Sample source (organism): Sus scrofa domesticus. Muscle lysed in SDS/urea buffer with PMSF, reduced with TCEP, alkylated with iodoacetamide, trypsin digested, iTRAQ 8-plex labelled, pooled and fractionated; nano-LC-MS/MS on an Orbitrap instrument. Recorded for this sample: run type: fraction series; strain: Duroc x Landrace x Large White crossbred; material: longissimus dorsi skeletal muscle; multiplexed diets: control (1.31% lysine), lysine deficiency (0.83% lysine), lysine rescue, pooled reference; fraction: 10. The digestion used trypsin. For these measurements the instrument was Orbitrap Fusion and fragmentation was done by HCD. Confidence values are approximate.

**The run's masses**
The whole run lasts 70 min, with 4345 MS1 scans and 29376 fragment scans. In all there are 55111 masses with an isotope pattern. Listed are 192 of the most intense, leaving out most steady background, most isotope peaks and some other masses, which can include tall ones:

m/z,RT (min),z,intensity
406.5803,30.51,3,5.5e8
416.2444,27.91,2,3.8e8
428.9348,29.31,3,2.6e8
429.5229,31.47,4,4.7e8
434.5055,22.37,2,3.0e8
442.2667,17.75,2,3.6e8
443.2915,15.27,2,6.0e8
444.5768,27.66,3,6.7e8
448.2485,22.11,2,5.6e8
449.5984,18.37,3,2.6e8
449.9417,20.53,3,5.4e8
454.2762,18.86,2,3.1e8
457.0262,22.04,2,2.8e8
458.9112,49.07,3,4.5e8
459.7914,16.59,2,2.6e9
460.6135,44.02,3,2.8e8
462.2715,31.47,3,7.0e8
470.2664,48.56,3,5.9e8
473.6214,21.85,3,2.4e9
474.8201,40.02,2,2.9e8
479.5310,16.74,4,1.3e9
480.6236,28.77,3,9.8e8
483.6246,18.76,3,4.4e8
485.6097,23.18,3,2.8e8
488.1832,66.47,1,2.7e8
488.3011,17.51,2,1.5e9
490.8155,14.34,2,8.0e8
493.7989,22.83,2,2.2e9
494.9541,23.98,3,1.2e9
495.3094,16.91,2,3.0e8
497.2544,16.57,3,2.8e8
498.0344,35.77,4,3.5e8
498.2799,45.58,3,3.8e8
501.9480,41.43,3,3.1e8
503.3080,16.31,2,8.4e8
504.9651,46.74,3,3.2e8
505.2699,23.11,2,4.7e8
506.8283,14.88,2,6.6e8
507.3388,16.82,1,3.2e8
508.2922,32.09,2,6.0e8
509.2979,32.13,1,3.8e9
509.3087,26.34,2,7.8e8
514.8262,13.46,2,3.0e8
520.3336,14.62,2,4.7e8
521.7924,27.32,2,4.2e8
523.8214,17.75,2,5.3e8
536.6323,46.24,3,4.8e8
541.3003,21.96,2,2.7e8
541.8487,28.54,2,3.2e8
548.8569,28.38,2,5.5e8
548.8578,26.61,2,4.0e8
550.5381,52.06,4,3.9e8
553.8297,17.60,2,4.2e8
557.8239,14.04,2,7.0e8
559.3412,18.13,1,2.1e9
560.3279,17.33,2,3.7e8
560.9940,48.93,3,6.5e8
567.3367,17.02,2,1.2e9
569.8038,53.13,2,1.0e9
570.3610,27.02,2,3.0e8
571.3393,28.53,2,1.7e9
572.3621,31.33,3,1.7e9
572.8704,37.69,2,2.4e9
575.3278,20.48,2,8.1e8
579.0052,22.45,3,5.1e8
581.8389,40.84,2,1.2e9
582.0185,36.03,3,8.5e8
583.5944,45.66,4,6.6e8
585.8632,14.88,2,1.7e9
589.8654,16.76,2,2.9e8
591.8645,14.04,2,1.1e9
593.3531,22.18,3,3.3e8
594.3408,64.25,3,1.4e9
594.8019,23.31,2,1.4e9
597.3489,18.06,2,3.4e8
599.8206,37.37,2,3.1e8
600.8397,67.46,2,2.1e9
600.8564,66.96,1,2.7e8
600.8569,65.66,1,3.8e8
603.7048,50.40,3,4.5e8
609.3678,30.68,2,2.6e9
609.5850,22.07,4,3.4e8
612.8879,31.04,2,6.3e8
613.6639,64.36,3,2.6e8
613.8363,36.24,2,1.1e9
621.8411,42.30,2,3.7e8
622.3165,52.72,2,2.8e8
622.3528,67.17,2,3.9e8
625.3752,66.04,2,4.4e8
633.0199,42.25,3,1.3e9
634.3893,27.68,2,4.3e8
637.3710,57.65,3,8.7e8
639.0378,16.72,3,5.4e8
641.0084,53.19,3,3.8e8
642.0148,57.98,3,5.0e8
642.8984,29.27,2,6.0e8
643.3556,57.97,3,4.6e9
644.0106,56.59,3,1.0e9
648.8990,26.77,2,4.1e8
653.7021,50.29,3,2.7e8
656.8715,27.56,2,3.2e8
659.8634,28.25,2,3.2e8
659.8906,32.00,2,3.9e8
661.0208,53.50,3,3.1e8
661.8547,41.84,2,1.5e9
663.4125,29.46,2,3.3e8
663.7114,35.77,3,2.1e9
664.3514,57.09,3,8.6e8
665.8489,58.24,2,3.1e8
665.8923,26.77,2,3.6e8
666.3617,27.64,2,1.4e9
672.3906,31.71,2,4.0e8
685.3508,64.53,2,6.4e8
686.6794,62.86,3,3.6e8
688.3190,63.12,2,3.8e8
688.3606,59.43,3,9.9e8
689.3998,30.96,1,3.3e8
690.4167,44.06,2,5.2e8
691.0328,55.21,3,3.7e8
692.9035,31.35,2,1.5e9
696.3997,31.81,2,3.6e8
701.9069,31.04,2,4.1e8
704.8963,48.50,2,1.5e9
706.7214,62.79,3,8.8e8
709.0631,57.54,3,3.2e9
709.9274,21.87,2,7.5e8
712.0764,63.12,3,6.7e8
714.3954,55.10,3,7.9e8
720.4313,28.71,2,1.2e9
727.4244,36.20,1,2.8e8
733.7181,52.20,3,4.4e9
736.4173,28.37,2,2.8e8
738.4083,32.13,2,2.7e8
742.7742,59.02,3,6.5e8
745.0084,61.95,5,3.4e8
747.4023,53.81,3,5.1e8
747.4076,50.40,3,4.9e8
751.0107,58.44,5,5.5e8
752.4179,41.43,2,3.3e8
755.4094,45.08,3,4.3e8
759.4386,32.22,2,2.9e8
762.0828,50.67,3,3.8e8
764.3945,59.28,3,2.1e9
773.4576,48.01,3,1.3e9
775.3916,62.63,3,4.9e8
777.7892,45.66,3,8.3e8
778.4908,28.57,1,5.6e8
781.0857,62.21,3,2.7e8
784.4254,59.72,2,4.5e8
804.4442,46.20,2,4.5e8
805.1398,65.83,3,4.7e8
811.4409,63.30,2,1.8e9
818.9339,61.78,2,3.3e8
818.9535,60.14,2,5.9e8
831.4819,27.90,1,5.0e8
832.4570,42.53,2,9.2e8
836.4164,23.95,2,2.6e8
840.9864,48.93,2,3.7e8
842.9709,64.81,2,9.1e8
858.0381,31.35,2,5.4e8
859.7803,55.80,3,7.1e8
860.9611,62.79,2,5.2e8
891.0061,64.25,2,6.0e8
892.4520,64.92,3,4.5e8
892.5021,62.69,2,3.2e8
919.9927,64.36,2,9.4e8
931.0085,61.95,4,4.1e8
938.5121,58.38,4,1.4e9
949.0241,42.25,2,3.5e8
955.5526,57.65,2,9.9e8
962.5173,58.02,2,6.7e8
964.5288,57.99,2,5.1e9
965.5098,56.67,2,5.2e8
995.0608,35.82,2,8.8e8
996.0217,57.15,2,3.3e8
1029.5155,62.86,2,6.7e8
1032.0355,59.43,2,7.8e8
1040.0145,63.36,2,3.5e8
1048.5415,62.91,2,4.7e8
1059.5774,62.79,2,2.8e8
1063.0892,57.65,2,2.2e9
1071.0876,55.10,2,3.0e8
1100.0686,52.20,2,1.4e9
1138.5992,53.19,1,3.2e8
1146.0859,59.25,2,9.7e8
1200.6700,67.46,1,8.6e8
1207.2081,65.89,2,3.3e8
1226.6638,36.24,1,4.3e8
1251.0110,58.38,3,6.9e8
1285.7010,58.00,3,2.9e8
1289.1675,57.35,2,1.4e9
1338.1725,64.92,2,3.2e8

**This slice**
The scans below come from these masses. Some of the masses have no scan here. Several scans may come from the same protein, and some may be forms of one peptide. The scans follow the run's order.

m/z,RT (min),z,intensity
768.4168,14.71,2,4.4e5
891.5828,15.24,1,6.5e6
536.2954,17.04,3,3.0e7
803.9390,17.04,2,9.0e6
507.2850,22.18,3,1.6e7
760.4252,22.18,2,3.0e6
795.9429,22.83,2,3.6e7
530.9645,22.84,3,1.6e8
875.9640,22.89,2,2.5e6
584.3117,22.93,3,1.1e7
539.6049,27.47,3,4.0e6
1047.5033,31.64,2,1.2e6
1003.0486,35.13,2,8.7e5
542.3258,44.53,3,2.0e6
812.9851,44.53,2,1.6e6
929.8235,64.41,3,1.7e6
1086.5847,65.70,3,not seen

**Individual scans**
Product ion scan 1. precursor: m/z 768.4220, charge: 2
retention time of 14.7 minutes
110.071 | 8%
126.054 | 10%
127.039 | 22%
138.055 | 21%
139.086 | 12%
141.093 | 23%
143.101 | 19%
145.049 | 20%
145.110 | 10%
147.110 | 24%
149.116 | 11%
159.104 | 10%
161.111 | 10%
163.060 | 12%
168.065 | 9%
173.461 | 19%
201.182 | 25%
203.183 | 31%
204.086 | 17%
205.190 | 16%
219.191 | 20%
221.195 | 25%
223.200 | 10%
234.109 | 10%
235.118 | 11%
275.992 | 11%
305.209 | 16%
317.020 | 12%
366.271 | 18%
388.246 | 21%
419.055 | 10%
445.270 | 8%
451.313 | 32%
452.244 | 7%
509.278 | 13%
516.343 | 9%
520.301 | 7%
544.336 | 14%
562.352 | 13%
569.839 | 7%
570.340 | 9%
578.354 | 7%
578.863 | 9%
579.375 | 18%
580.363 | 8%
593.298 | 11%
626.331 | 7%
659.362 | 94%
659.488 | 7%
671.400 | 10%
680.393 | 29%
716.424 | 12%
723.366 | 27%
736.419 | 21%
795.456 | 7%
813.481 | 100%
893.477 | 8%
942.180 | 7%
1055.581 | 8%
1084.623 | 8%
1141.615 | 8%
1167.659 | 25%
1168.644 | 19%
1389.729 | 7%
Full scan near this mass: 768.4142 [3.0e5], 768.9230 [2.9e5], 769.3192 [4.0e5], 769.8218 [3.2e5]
Fragment assignments: 451.313: y1+ +K[+304.2054], 579.375: y2+ +Q, 716.424: y3+ +H, 813.481: y4+ +P, 1084.623: y7+ +GVD, 452.244: b1+ +[+304.2054]-M[+15.9949], 509.278: b2+ +G, 723.366: b4+ +VD, 562.352: y2-NH3+, 445.270: b2-CH4SO+, 544.336: b3-CH4SO+, 659.362: b4-CH4SO+, 893.477: b6-CH4SO+, 736.419: precursor-CH4SO++, 110.071: H immonium, 305.209: tag ion
Best candidate: [+304.2054]-M[+15.9949]GVDPHQK[+304.2054] - 0.99

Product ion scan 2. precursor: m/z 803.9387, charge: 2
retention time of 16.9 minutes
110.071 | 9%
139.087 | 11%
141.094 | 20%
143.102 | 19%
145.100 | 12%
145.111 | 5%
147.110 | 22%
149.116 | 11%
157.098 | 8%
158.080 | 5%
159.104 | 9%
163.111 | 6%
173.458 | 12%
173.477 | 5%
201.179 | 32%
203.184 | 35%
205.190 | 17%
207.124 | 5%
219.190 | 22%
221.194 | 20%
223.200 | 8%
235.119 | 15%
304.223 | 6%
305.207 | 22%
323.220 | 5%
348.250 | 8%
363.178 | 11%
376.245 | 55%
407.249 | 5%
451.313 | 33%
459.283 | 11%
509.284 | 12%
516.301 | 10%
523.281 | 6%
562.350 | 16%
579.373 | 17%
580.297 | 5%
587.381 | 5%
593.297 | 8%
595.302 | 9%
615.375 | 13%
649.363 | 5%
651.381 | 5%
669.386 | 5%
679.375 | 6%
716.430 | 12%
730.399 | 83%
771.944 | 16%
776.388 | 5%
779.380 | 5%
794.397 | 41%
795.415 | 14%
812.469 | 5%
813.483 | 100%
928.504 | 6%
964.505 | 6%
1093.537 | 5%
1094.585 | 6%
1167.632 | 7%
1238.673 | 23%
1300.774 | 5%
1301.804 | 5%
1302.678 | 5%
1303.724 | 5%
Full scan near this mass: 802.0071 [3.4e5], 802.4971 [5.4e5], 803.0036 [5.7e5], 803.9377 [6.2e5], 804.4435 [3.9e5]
Relative to scan 1, this peptide measures about 71.03 Da heavier. Shared peaks include that scan's y1+, y2+, y3+ and y4+. Moved by the same mass: scan 1's b1+ to 523.281 (b2+ here), b2+ to 580.297 (b3+ here), b4+ to 794.397 (b5+ here).
Fragment assignments: 451.313: y1+ +K[+304.2054], 579.373: y2+ +Q, 716.430: y3+ +H, 813.483: y4+ +P, 407.249: y4++, 928.504: y5+ +D, 376.245: b1+ +[+304.2054]-A, 523.281: b2+ +M[+15.9949], 580.297: b3+ +G, 679.375: b4+ +V, 794.397: b5+ +D, 562.350: y2-NH3+, 1167.632: y8-CH4SO+, 459.283: b2-CH4SO+, 516.301: b3-CH4SO+, 615.375: b4-CH4SO+, 730.399: b5-CH4SO+, 776.388: b5-H2O+, 964.505: b7-CH4SO+, 348.250: a1+, 771.944: precursor-CH4SO++, 795.415: precursor-NH3++, 110.071: H immonium
Best candidate: [+304.2054]-AM[+15.9949]GVDPHQK[+304.2054] - 0.99

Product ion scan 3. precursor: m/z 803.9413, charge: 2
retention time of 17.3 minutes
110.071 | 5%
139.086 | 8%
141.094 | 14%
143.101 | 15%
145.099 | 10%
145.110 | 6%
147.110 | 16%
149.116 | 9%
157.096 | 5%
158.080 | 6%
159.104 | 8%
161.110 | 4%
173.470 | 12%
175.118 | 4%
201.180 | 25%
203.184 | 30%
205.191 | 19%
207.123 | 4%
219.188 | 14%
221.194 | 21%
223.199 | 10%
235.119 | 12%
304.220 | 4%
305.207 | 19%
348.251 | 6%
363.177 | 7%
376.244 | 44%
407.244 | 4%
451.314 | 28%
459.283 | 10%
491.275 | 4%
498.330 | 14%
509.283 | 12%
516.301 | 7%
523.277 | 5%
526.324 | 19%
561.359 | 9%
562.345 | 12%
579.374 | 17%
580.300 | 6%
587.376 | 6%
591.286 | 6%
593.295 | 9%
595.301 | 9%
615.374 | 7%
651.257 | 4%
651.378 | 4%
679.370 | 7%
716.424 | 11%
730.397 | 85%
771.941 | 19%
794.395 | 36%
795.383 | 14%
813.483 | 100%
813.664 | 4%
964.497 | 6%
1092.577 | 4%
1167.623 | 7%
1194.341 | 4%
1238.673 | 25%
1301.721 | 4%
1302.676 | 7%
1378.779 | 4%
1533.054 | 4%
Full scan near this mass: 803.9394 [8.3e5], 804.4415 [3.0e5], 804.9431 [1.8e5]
Same precursor as scan 2 and at about the same time. Shared peaks include scan 2's b3+, b4+, b5+, y1+, y2+, y3+, y4+ and y4++.
Fragment assignments: 451.314: y1+ +K[+304.2054], 579.374: y2+ +Q, 716.424: y3+ +H, 813.483: y4+ +P, 407.244: y4++, 376.244: b1+ +[+304.2054]-A, 523.277: b2+ +M[+15.9949], 580.300: b3+ +G, 679.370: b4+ +V, 794.395: b5+ +D, 561.359: y2-H2O+, 562.345: y2-NH3+, 1167.623: y8-CH4SO+, 459.283: b2-CH4SO+, 516.301: b3-CH4SO+, 615.374: b4-CH4SO+, 730.397: b5-CH4SO+, 348.251: a1+, 651.378: a4+, 771.941: precursor-CH4SO++, 363.177: PHQ internal, 110.071: H immonium
Best candidate: [+304.2054]-AM[+15.9949]GVDPHQK[+304.2054] - 0.99

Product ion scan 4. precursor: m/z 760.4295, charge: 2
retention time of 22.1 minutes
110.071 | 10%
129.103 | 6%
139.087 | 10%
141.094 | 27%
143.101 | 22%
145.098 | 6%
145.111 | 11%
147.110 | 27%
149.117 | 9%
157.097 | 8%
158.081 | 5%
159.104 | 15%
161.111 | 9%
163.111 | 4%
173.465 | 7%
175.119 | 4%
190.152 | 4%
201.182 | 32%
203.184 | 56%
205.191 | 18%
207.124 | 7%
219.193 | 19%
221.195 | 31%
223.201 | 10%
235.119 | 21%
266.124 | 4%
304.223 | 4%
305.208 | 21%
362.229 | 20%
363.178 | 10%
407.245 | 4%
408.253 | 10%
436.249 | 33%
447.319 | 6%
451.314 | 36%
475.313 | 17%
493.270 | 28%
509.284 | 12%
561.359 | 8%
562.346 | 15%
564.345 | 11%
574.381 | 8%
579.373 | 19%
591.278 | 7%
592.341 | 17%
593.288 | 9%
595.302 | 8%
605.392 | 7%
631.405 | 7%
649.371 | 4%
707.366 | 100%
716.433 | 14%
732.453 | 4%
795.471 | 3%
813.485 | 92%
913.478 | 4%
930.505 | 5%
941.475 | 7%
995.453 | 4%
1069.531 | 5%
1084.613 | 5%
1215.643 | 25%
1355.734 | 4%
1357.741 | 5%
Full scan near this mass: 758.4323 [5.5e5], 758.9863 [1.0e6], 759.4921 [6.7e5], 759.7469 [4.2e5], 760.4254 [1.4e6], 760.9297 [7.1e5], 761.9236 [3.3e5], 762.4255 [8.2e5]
Against scan 1, the neutral mass is about 15.99 Da lighter. Shared peaks include scan 1's y1+, y2+, y3+, y4+ and y7+. Moved by the same mass: scan 1's b1+ to 436.249, b4+ to 707.366.
Fragment assignments: 451.314: y1+ +K[+304.2054], 579.373: y2+ +Q, 716.433: y3+ +H, 813.485: y4+ +P, 407.245: y4++, 1084.613: y7+ +GVD, 436.249: b1+ +[+304.2054]-M, 493.270: b2+ +G, 592.341: b3+ +V, 707.366: b4+ +D, 941.475: b6+ +PH, 1069.531: b7+ +Q, 561.359: y2-H2O+, 562.346: y2-NH3+, 795.471: y4-H2O+, 408.253: a1+, 564.345: a3+, 913.478: a6+, 129.103: GV-CO internal, 157.097: GV internal, 207.124: PH-CO internal, 235.119: PH internal, 266.124: HQ internal, 363.178: PHQ internal, 110.071: H immonium, 305.208: tag ion
Best candidate: [+304.2054]-MGVDPHQK[+304.2054] - 0.99

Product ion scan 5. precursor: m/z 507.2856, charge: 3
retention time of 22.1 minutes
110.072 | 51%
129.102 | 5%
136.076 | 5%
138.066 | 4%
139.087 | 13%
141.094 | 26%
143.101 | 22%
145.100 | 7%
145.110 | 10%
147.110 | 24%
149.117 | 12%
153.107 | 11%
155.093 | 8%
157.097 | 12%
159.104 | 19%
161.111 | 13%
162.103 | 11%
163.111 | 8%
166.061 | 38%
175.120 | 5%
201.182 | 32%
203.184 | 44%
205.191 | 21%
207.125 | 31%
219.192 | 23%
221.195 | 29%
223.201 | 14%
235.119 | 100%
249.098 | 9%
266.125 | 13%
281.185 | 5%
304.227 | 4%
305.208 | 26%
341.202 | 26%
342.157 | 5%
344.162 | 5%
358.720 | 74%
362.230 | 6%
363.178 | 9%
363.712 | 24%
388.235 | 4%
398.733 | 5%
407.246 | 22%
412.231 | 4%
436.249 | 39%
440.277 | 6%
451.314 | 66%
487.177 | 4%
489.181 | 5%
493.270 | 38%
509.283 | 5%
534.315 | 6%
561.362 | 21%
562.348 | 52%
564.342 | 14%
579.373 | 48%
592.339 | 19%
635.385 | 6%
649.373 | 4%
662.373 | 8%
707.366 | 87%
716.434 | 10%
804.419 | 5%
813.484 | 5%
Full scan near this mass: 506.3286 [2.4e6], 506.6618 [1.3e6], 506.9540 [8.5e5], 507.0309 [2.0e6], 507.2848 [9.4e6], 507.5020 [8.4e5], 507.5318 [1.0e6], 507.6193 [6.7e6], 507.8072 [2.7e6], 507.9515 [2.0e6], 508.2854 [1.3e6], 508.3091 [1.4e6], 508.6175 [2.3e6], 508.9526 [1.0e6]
The same neutral mass as scan 4, at another charge and at about the same time. The peaks in common include that scan's b2+, b3+, b4+, y1+, y2+, y3+, y4+ and y4++.
Fragment assignments: 451.314: y1+ +K[+304.2054], 579.373: y2+ +Q, 716.434: y3+ +H, 358.720: y3++, 813.484: y4+ +P, 407.246: y4++, 436.249: b1+ +[+304.2054]-M, 493.270: b2+ +G, 592.339: b3+ +V, 707.366: b4+ +D, 804.419: b5+ +P, 561.362: y2-H2O+, 562.348: y2-NH3+, 398.733: y4-NH3++, 564.342: a3+, 129.102: GV-CO internal, 157.097: GV internal, 207.125: PH-CO internal, 235.119: PH internal, 266.125: HQ internal, 363.178: PHQ internal, 110.072: H immonium
Best candidate: [+304.2054]-MGVDPHQK[+304.2054] - 0.99

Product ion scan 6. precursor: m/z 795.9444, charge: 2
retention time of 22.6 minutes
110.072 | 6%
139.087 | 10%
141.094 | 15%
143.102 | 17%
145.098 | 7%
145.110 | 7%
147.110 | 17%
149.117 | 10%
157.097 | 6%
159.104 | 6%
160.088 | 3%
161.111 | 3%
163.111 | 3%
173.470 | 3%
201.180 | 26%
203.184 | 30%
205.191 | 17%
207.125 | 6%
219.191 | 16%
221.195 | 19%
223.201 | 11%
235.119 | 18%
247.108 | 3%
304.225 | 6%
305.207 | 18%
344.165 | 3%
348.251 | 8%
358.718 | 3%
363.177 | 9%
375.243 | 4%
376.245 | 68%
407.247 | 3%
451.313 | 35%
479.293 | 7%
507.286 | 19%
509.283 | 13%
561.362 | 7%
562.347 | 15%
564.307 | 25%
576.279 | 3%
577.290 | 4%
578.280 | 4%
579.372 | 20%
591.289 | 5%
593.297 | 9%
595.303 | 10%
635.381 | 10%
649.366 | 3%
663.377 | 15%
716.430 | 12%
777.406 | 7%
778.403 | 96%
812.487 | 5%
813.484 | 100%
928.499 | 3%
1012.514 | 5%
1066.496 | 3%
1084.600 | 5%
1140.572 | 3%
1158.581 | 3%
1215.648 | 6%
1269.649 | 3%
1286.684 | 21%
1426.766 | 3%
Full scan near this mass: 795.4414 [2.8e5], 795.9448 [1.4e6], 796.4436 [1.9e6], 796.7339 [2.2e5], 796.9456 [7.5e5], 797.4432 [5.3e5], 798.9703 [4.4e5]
Relative to scan 2, this peptide measures about 15.99 Da lighter. Shared peaks include that scan's b1+, y1+, y2+, y3+, y4+, y4++ and y5+. Moved by the same mass: scan 2's b2+ to 507.286, b3+ to 564.307, b4+ to 663.377, b5+ to 778.403.
Fragment assignments: 451.313: y1+ +K[+304.2054], 579.372: y2+ +Q, 716.430: y3+ +H, 813.484: y4+ +P, 407.247: y4++, 928.499: y5+ +D, 1084.600: y7+ +GV, 1215.648: y8+ +M, 376.245: b1+ +[+304.2054]-A, 507.286: b2+ +M, 564.307: b3+ +G, 663.377: b4+ +V, 778.403: b5+ +D, 1012.514: b7+ +PH, 1140.572: b8+ +Q, 561.362: y2-H2O+, 562.347: y2-NH3+, 348.251: a1+, 479.293: a2+, 635.381: a4+, 157.097: GV internal, 207.125: PH-CO internal, 235.119: PH internal, 363.177: PHQ internal, 110.072: H immonium
Best candidate: [+304.2054]-AMGVDPHQK[+304.2054] - 0.99

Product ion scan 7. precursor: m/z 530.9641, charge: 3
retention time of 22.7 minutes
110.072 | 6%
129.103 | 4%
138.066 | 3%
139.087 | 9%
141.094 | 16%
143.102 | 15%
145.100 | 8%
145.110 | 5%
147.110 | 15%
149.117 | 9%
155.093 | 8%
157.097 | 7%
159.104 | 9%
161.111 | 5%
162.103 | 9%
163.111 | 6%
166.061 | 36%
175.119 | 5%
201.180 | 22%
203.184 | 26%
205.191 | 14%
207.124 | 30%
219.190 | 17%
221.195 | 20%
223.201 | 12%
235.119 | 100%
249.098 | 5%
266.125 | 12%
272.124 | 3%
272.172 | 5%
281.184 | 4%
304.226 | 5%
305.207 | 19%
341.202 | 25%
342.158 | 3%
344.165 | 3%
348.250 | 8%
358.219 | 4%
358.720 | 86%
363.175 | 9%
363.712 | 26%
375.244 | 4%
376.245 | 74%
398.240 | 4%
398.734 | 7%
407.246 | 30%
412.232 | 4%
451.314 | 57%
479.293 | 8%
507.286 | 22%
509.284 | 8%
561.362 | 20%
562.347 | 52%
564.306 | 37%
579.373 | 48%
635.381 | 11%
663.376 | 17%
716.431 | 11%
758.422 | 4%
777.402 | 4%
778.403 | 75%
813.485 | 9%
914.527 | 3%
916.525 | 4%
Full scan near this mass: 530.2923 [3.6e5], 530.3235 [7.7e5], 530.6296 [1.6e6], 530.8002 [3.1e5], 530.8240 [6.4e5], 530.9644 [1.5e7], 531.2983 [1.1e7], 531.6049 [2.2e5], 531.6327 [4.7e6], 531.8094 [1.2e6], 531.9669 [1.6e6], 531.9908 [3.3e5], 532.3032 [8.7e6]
The same neutral mass as scan 6, in a different charge state and at about the same time. Recurring here: that scan's b3+, b4+, b5+, y1+, y2+, y3+, y4+ and y4++.
Fragment assignments: 451.314: y1+ +K[+304.2054], 579.373: y2+ +Q, 716.431: y3+ +H, 358.720: y3++, 813.485: y4+ +P, 407.246: y4++, 376.245: b1+ +[+304.2054]-A, 507.286: b2+ +M, 564.306: b3+ +G, 663.376: b4+ +V, 778.403: b5+ +D, 561.362: y2-H2O+, 562.347: y2-NH3+, 398.734: y4-NH3++, 348.250: a1+, 479.293: a2+, 635.381: a4+, 129.103: GV-CO internal, 157.097: GV internal, 207.124: PH-CO internal, 235.119: PH internal, 266.125: HQ internal, 272.124: GVD internal, 363.175: PHQ internal, 110.072: H immonium
Best candidate: [+304.2054]-AMGVDPHQK[+304.2054] - 0.99

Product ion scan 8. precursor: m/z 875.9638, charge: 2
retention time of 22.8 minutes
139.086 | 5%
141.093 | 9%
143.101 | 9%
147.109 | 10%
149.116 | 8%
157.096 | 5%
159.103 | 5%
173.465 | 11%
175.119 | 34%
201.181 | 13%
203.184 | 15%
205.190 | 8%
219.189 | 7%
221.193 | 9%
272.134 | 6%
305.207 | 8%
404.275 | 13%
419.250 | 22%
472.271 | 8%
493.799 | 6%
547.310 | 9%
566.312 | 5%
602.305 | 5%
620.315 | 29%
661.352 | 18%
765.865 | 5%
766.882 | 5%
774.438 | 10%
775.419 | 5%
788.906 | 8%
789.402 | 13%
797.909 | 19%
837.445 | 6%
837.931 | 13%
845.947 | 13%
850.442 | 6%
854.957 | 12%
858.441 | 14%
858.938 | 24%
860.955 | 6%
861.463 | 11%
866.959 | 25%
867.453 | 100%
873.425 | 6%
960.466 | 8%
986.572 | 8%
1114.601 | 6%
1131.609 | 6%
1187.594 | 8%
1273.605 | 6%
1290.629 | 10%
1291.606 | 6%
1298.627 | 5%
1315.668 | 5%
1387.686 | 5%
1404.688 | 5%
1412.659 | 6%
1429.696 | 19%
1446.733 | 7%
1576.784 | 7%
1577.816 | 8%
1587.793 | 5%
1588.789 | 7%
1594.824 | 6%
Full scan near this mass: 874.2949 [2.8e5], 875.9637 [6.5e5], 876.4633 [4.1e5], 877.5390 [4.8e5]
Fragment assignments: 175.119: y1+ +R, 620.315: y5+, 419.250: b1+ +[+304.2054]-N, 547.310: b2+ +Q, 661.352: b3+ +N, 774.438: b4+ +L, 861.463: b5+ +S, 1131.609: b7+ +NR, 566.312: b7++, 1576.784: b11+, 788.906: b11++, 272.134: y2-NH3+, 602.305: y5-H2O+, 873.425: y7-NH3+, 960.466: y8-NH3+, 1187.594: y10-NH3+, 1315.668: y11-NH3+, 1114.601: b7-NH3+, 866.959: precursor-H2O++, 867.453: precursor-NH3++, 789.402: b11++ 13C
Best candidate: [+304.2054]-NQNLSNRPSFNR - 0.99

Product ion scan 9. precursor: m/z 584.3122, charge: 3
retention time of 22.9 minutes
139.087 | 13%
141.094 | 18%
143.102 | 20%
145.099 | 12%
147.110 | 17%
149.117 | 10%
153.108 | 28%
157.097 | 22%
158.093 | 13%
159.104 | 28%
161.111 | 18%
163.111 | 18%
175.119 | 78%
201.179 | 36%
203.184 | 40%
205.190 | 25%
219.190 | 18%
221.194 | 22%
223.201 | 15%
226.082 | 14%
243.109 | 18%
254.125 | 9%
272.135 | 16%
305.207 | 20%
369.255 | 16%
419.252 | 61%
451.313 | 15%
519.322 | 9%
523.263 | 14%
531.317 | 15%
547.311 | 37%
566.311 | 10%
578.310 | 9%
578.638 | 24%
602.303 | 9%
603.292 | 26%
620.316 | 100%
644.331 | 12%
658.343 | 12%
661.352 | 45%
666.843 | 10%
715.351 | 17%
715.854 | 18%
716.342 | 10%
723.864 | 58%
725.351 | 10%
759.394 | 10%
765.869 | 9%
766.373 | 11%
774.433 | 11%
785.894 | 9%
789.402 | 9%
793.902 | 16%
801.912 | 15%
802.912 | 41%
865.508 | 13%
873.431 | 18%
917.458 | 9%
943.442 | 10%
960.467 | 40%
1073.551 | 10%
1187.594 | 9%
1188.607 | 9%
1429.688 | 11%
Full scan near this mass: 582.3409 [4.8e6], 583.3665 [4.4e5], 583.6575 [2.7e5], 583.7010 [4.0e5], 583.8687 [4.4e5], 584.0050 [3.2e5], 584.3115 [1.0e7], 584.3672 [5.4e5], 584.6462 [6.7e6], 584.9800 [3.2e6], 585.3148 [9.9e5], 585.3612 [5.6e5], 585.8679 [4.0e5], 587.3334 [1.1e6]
The same neutral mass as scan 8, at another charge and at about the same time. The peaks in common include scan 8's b1+, b2+, b3+, b4+, b7++, y1+ and y5+.
Fragment assignments: 175.119: y1+ +R, 523.263: y4+ +SFN, 620.316: y5+ +P, 666.843: y11++, 419.252: b1+ +[+304.2054]-N, 547.311: b2+ +Q, 661.352: b3+ +N, 774.433: b4+ +L, 566.311: b7++ +SNR, 658.343: b9++ +PS, 158.093: y1-NH3+, 272.135: y2-NH3+, 602.303: y5-H2O+, 603.292: y5-NH3+, 759.394: y6-NH3+, 873.431: y7-NH3+, 960.467: y8-NH3+, 1073.551: y9-NH3+, 1187.594: y10-NH3+, 644.331: b3-NH3+, 519.322: a2+, 578.310: precursor-H2O+++, 578.638: precursor-NH3+++, 243.109: QN internal, 1188.607: y10-NH3+ 13C
Best candidate: [+304.2054]-NQNLSNRPSFNR - 0.99

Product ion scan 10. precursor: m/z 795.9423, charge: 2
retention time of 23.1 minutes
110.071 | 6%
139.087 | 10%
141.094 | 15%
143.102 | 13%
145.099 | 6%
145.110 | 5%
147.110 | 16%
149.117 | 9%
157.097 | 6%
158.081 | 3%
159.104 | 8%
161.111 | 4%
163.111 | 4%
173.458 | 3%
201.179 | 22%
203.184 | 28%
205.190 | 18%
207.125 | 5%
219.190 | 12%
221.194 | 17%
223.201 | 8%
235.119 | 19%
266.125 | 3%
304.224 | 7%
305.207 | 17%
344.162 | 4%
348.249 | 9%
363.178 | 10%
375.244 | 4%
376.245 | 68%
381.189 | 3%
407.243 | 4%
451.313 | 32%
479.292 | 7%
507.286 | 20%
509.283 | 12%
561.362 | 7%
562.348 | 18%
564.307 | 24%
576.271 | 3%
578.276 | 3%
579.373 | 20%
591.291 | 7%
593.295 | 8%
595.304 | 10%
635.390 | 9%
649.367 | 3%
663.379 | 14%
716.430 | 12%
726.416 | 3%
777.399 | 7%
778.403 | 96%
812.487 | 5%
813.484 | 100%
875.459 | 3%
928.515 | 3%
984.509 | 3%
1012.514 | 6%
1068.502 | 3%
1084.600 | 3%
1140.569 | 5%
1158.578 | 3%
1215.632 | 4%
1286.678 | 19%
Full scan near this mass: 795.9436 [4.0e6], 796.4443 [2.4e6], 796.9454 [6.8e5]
Same neutral mass as scan 7, in a different charge state and at about the same time. Shared peaks include scan 7's b3+, b4+, b5+, y1+, y2+, y3+, y4+ and y4++.
Fragment assignments: 451.313: y1+ +K[+304.2054], 579.373: y2+ +Q, 716.430: y3+ +H, 813.484: y4+ +P, 407.243: y4++, 928.515: y5+ +D, 1084.600: y7+ +GV, 1215.632: y8+ +M, 376.245: b1+ +[+304.2054]-A, 507.286: b2+ +M, 564.307: b3+ +G, 663.379: b4+ +V, 778.403: b5+ +D, 875.459: b6+ +P, 1012.514: b7+ +H, 1140.569: b8+ +Q, 561.362: y2-H2O+, 562.348: y2-NH3+, 348.249: a1+, 479.292: a2+, 157.097: GV internal, 207.125: PH-CO internal, 235.119: PH internal, 266.125: HQ internal, 363.178: PHQ internal, 110.071: H immonium
Best candidate: [+304.2054]-AMGVDPHQK[+304.2054] - 0.99

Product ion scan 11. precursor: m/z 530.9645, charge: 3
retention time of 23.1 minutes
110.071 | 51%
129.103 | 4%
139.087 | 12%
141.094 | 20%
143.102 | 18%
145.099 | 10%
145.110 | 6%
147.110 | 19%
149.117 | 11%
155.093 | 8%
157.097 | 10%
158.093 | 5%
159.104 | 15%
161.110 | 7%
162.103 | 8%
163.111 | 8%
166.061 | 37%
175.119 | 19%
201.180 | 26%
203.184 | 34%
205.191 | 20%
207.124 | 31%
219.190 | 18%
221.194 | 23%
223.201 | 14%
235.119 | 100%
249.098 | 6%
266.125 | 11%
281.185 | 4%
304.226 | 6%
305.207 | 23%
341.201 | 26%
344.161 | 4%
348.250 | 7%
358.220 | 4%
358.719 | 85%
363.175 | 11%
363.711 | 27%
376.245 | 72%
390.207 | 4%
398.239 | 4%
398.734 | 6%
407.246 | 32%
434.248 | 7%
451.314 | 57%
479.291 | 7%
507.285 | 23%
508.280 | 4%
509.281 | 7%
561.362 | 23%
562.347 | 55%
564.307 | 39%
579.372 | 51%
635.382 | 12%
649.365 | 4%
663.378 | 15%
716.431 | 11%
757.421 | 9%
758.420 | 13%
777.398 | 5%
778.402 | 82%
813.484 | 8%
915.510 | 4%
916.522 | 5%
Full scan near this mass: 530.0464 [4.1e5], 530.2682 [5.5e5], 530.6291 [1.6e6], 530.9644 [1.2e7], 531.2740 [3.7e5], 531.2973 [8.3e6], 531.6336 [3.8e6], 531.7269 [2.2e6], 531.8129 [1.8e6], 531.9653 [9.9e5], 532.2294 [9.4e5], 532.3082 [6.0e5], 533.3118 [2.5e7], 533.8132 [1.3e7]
Same precursor as scan 7 and at about the same time. Shared peaks include scan 7's b4+, b5+, y1+, y2+, y3+, y3++, y4+ and y4++.
Fragment assignments: 451.314: y1+ +K[+304.2054], 579.372: y2+ +Q, 716.431: y3+ +H, 358.719: y3++, 813.484: y4+ +P, 407.246: y4++, 376.245: b1+ +[+304.2054]-A, 507.285: b2+ +M, 564.307: b3+ +G, 663.378: b4+ +V, 778.402: b5+ +D, 561.362: y2-H2O+, 562.347: y2-NH3+, 398.734: y4-NH3++, 348.250: a1+, 479.291: a2+, 635.382: a4+, 129.103: GV-CO internal, 157.097: GV internal, 207.124: PH-CO internal, 235.119: PH internal, 266.125: HQ internal, 363.175: PHQ internal, 110.071: H immonium
Best candidate: [+304.2054]-AMGVDPHQK[+304.2054] - 0.99

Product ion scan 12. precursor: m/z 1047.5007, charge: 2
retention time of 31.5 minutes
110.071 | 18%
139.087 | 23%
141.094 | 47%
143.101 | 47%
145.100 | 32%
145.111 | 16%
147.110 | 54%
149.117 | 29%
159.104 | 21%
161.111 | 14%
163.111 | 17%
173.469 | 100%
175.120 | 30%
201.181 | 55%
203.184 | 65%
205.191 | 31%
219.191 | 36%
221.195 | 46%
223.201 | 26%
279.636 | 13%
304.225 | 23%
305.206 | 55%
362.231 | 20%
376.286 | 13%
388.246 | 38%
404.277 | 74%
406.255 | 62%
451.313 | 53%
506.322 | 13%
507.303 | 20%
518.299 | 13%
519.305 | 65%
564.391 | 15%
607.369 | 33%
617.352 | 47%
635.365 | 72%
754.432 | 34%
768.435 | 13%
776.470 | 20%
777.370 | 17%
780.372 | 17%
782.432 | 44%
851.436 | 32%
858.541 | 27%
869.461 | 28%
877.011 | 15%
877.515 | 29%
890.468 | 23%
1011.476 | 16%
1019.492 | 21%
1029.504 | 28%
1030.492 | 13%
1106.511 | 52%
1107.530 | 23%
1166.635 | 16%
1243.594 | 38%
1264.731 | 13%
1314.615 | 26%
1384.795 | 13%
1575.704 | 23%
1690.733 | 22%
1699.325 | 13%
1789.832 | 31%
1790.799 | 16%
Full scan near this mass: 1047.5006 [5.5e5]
Fragment assignments: 175.120: y1+ +R, 777.370: y7+, 890.468: y8+ +L, 1019.492: y9+ +E, 1106.511: y10+ +S, 1243.594: y11+ +H, 1314.615: y12+ +A, 1575.704: y14+ +C[+57.0215]T, 1690.733: y15+ +D, 404.277: b1+ +[+304.2054]-V, 519.305: b2+ +D, 780.372: b4+ +C[+57.0215]T, 851.436: b5+ +A, 376.286: a1+, 110.071: H immonium
Best candidate: [+304.2054]-VDC[+57.0215]TAHSELC[+57.0215]SAQGVR - 0.99

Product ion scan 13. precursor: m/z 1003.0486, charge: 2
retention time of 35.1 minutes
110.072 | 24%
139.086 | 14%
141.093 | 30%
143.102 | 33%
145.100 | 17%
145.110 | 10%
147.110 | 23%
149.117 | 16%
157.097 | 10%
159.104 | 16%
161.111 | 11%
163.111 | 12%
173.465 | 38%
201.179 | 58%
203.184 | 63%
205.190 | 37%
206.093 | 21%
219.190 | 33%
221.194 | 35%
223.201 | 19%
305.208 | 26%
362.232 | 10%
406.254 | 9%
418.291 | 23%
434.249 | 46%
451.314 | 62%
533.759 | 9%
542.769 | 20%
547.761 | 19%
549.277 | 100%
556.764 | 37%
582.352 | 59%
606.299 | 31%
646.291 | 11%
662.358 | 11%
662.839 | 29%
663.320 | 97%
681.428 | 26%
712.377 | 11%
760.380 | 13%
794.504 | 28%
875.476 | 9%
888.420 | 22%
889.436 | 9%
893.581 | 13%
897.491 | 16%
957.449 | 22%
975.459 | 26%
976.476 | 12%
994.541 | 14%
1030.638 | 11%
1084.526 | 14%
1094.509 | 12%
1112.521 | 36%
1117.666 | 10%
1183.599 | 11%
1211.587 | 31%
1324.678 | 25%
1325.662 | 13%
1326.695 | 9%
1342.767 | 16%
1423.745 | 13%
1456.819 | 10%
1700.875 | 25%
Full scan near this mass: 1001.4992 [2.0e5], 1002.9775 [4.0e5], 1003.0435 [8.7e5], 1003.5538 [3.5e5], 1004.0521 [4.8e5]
Fragment assignments: 451.314: y1+ +K[+304.2054], 582.352: y2+ +M, 681.428: y3+ +V, 794.504: y4+ +L, 893.581: y5+ +V, 1030.638: y6+ +H, 1117.666: y7+ +S, 1342.767: y9+ +PQ, 1456.819: y10+ +N, 434.249: b1+ +[+304.2054]-E, 549.277: b2+ +D, 663.320: b3+ +N, 760.380: b4+ +P, 888.420: b5+ +Q, 975.459: b6+ +S, 1112.521: b7+ +H, 556.764: b7++, 1211.587: b8+ +V, 606.299: b8++, 1324.678: b9+ +L, 662.839: b9++, 1423.745: b10+ +V, 712.377: b10++, 646.291: b3-NH3+, 957.449: b6-H2O+, 1094.509: b7-H2O+, 547.761: b7-H2O++, 406.254: a1+, 1084.526: a7+, 1183.599: a8+, 994.541: precursor-NH3++, 662.358: PQSHVL internal, 110.072: H immonium, 305.208: tag ion
Best candidate: [+304.2054]-EDNPQSHVLVMK[+304.2054] - 0.99

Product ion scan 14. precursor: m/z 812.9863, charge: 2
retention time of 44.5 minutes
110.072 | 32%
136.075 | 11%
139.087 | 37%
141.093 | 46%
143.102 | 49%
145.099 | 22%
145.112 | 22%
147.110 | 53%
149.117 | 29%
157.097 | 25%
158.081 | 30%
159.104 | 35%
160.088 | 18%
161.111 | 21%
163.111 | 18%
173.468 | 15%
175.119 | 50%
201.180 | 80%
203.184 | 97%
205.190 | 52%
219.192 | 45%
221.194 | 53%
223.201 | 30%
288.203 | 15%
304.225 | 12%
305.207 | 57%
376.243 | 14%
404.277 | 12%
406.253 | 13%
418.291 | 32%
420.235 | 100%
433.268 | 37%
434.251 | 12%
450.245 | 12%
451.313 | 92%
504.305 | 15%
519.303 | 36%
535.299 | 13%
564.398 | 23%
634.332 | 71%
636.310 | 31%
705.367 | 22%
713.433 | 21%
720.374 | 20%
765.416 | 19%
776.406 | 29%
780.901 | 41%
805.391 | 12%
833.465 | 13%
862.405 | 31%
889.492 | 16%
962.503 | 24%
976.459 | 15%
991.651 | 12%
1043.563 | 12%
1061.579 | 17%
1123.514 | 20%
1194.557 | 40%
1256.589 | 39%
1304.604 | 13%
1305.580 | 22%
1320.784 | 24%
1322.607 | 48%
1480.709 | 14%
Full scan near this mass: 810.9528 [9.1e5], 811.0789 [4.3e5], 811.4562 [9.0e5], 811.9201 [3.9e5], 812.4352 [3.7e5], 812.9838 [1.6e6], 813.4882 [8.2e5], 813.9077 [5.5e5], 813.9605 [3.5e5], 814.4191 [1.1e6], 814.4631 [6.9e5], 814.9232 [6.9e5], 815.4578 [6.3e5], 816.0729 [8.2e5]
Fragment assignments: 451.313: y1+ +K[+304.2054], 564.398: y2+ +L, 406.253: b1+ +[+304.2054]-T, 535.299: b2+ +E, 720.374: b4+ +AN, 833.465: b5+ +L, 962.503: b6+ +E, 1061.579: b7+ +V, 1043.563: b7-H2O+
Best candidate: [+304.2054]-TEANLEVLK[+304.2054] - 0.90
Probable second peptide in the scan: [+304.2054]-QAFNPEGEFQR (2+, m/z 813.91): 175.119: y1+, 450.245: y3+, 504.305: b2+, 765.416: b4+, 862.405: y7+, 1123.514: y9+

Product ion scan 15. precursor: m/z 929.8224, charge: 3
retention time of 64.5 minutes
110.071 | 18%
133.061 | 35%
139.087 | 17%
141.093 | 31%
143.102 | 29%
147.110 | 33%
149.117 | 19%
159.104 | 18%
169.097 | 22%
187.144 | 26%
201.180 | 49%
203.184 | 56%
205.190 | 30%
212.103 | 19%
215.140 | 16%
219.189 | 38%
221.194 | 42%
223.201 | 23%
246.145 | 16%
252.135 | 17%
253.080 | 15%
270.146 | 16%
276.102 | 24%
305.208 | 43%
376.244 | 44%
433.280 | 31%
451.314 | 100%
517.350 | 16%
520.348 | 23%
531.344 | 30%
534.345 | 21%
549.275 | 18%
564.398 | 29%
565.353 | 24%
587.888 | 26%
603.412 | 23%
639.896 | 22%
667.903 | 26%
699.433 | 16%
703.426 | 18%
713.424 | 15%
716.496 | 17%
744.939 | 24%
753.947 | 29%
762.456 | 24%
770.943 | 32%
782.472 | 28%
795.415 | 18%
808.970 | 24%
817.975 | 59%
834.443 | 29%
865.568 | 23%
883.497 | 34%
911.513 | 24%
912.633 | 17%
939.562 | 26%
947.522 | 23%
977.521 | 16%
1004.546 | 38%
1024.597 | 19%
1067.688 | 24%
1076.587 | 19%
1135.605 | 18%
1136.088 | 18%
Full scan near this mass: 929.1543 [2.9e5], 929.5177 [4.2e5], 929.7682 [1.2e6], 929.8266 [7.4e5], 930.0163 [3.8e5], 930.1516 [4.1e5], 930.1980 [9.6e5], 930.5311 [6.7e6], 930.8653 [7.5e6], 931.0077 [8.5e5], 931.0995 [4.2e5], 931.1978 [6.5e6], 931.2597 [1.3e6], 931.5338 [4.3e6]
Fragment assignments: no assignments
Best candidate: unidentified

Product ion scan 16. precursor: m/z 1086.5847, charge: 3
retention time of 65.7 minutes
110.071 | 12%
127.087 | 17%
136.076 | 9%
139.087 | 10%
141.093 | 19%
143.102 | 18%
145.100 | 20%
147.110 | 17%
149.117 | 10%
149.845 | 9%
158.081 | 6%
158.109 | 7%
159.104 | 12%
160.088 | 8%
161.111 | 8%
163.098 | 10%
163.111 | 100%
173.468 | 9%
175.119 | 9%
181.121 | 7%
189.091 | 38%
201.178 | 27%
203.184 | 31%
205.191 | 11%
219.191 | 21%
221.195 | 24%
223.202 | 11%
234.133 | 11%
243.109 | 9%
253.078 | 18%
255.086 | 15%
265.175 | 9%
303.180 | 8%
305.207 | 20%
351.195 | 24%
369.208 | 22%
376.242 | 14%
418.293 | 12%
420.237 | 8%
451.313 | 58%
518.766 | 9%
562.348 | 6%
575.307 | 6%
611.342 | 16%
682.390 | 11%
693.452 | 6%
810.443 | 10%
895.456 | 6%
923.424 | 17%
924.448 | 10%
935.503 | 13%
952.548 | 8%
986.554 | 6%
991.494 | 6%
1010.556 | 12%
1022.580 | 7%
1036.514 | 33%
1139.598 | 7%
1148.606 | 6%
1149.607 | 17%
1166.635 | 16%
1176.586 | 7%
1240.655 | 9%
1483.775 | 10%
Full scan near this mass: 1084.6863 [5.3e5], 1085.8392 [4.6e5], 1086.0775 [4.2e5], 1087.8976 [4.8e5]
Fragment assignments: no assignments
Best candidate: unassigned

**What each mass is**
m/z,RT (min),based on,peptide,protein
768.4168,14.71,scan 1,[+304.2054]-M[+15.9949]GVDPHQK[+304.2054],MYOZ1
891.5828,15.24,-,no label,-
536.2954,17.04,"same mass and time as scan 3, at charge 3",[+304.2054]-AM[+15.9949]GVDPHQK[+304.2054],MYOZ1
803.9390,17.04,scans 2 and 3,[+304.2054]-AM[+15.9949]GVDPHQK[+304.2054],MYOZ1
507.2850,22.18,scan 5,[+304.2054]-MGVDPHQK[+304.2054],MYOZ1
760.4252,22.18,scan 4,[+304.2054]-MGVDPHQK[+304.2054],MYOZ1
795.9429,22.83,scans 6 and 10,[+304.2054]-AMGVDPHQK[+304.2054],MYOZ1
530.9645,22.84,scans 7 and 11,[+304.2054]-AMGVDPHQK[+304.2054],MYOZ1
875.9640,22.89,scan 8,[+304.2054]-NQNLSNRPSFNR,MYOZ1
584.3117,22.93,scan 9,[+304.2054]-NQNLSNRPSFNR,MYOZ1
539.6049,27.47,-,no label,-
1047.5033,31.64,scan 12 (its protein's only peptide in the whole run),[+304.2054]-VDC[+57.0215]TAHSELC[+57.0215]SAQGVR,Thioredoxin domain-containing protein 5 (A0A8D1RMH6) (rests on one peptide)
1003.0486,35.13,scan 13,[+304.2054]-EDNPQSHVLVMK[+304.2054],ATP1A2
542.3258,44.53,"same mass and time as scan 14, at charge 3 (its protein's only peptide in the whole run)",[+304.2054]-TEANLEVLK[+304.2054],Deoxyribonuclease TATDN1 (A0A8D1ERT6) (rests on one peptide)
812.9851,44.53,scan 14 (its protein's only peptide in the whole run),[+304.2054]-TEANLEVLK[+304.2054],Deoxyribonuclease TATDN1 (A0A8D1ERT6) (rests on one peptide)
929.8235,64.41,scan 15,no label,-
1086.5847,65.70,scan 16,no label,-

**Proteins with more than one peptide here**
- Scans 1, 2, 3, 4, 5, 6, 7, 8, 9, 10 and 11: 3 peptides of Myozenin-1 (MYOZ1, Q4PS85). These scans cover residues 190-198 and 258-269 of its 298 residues.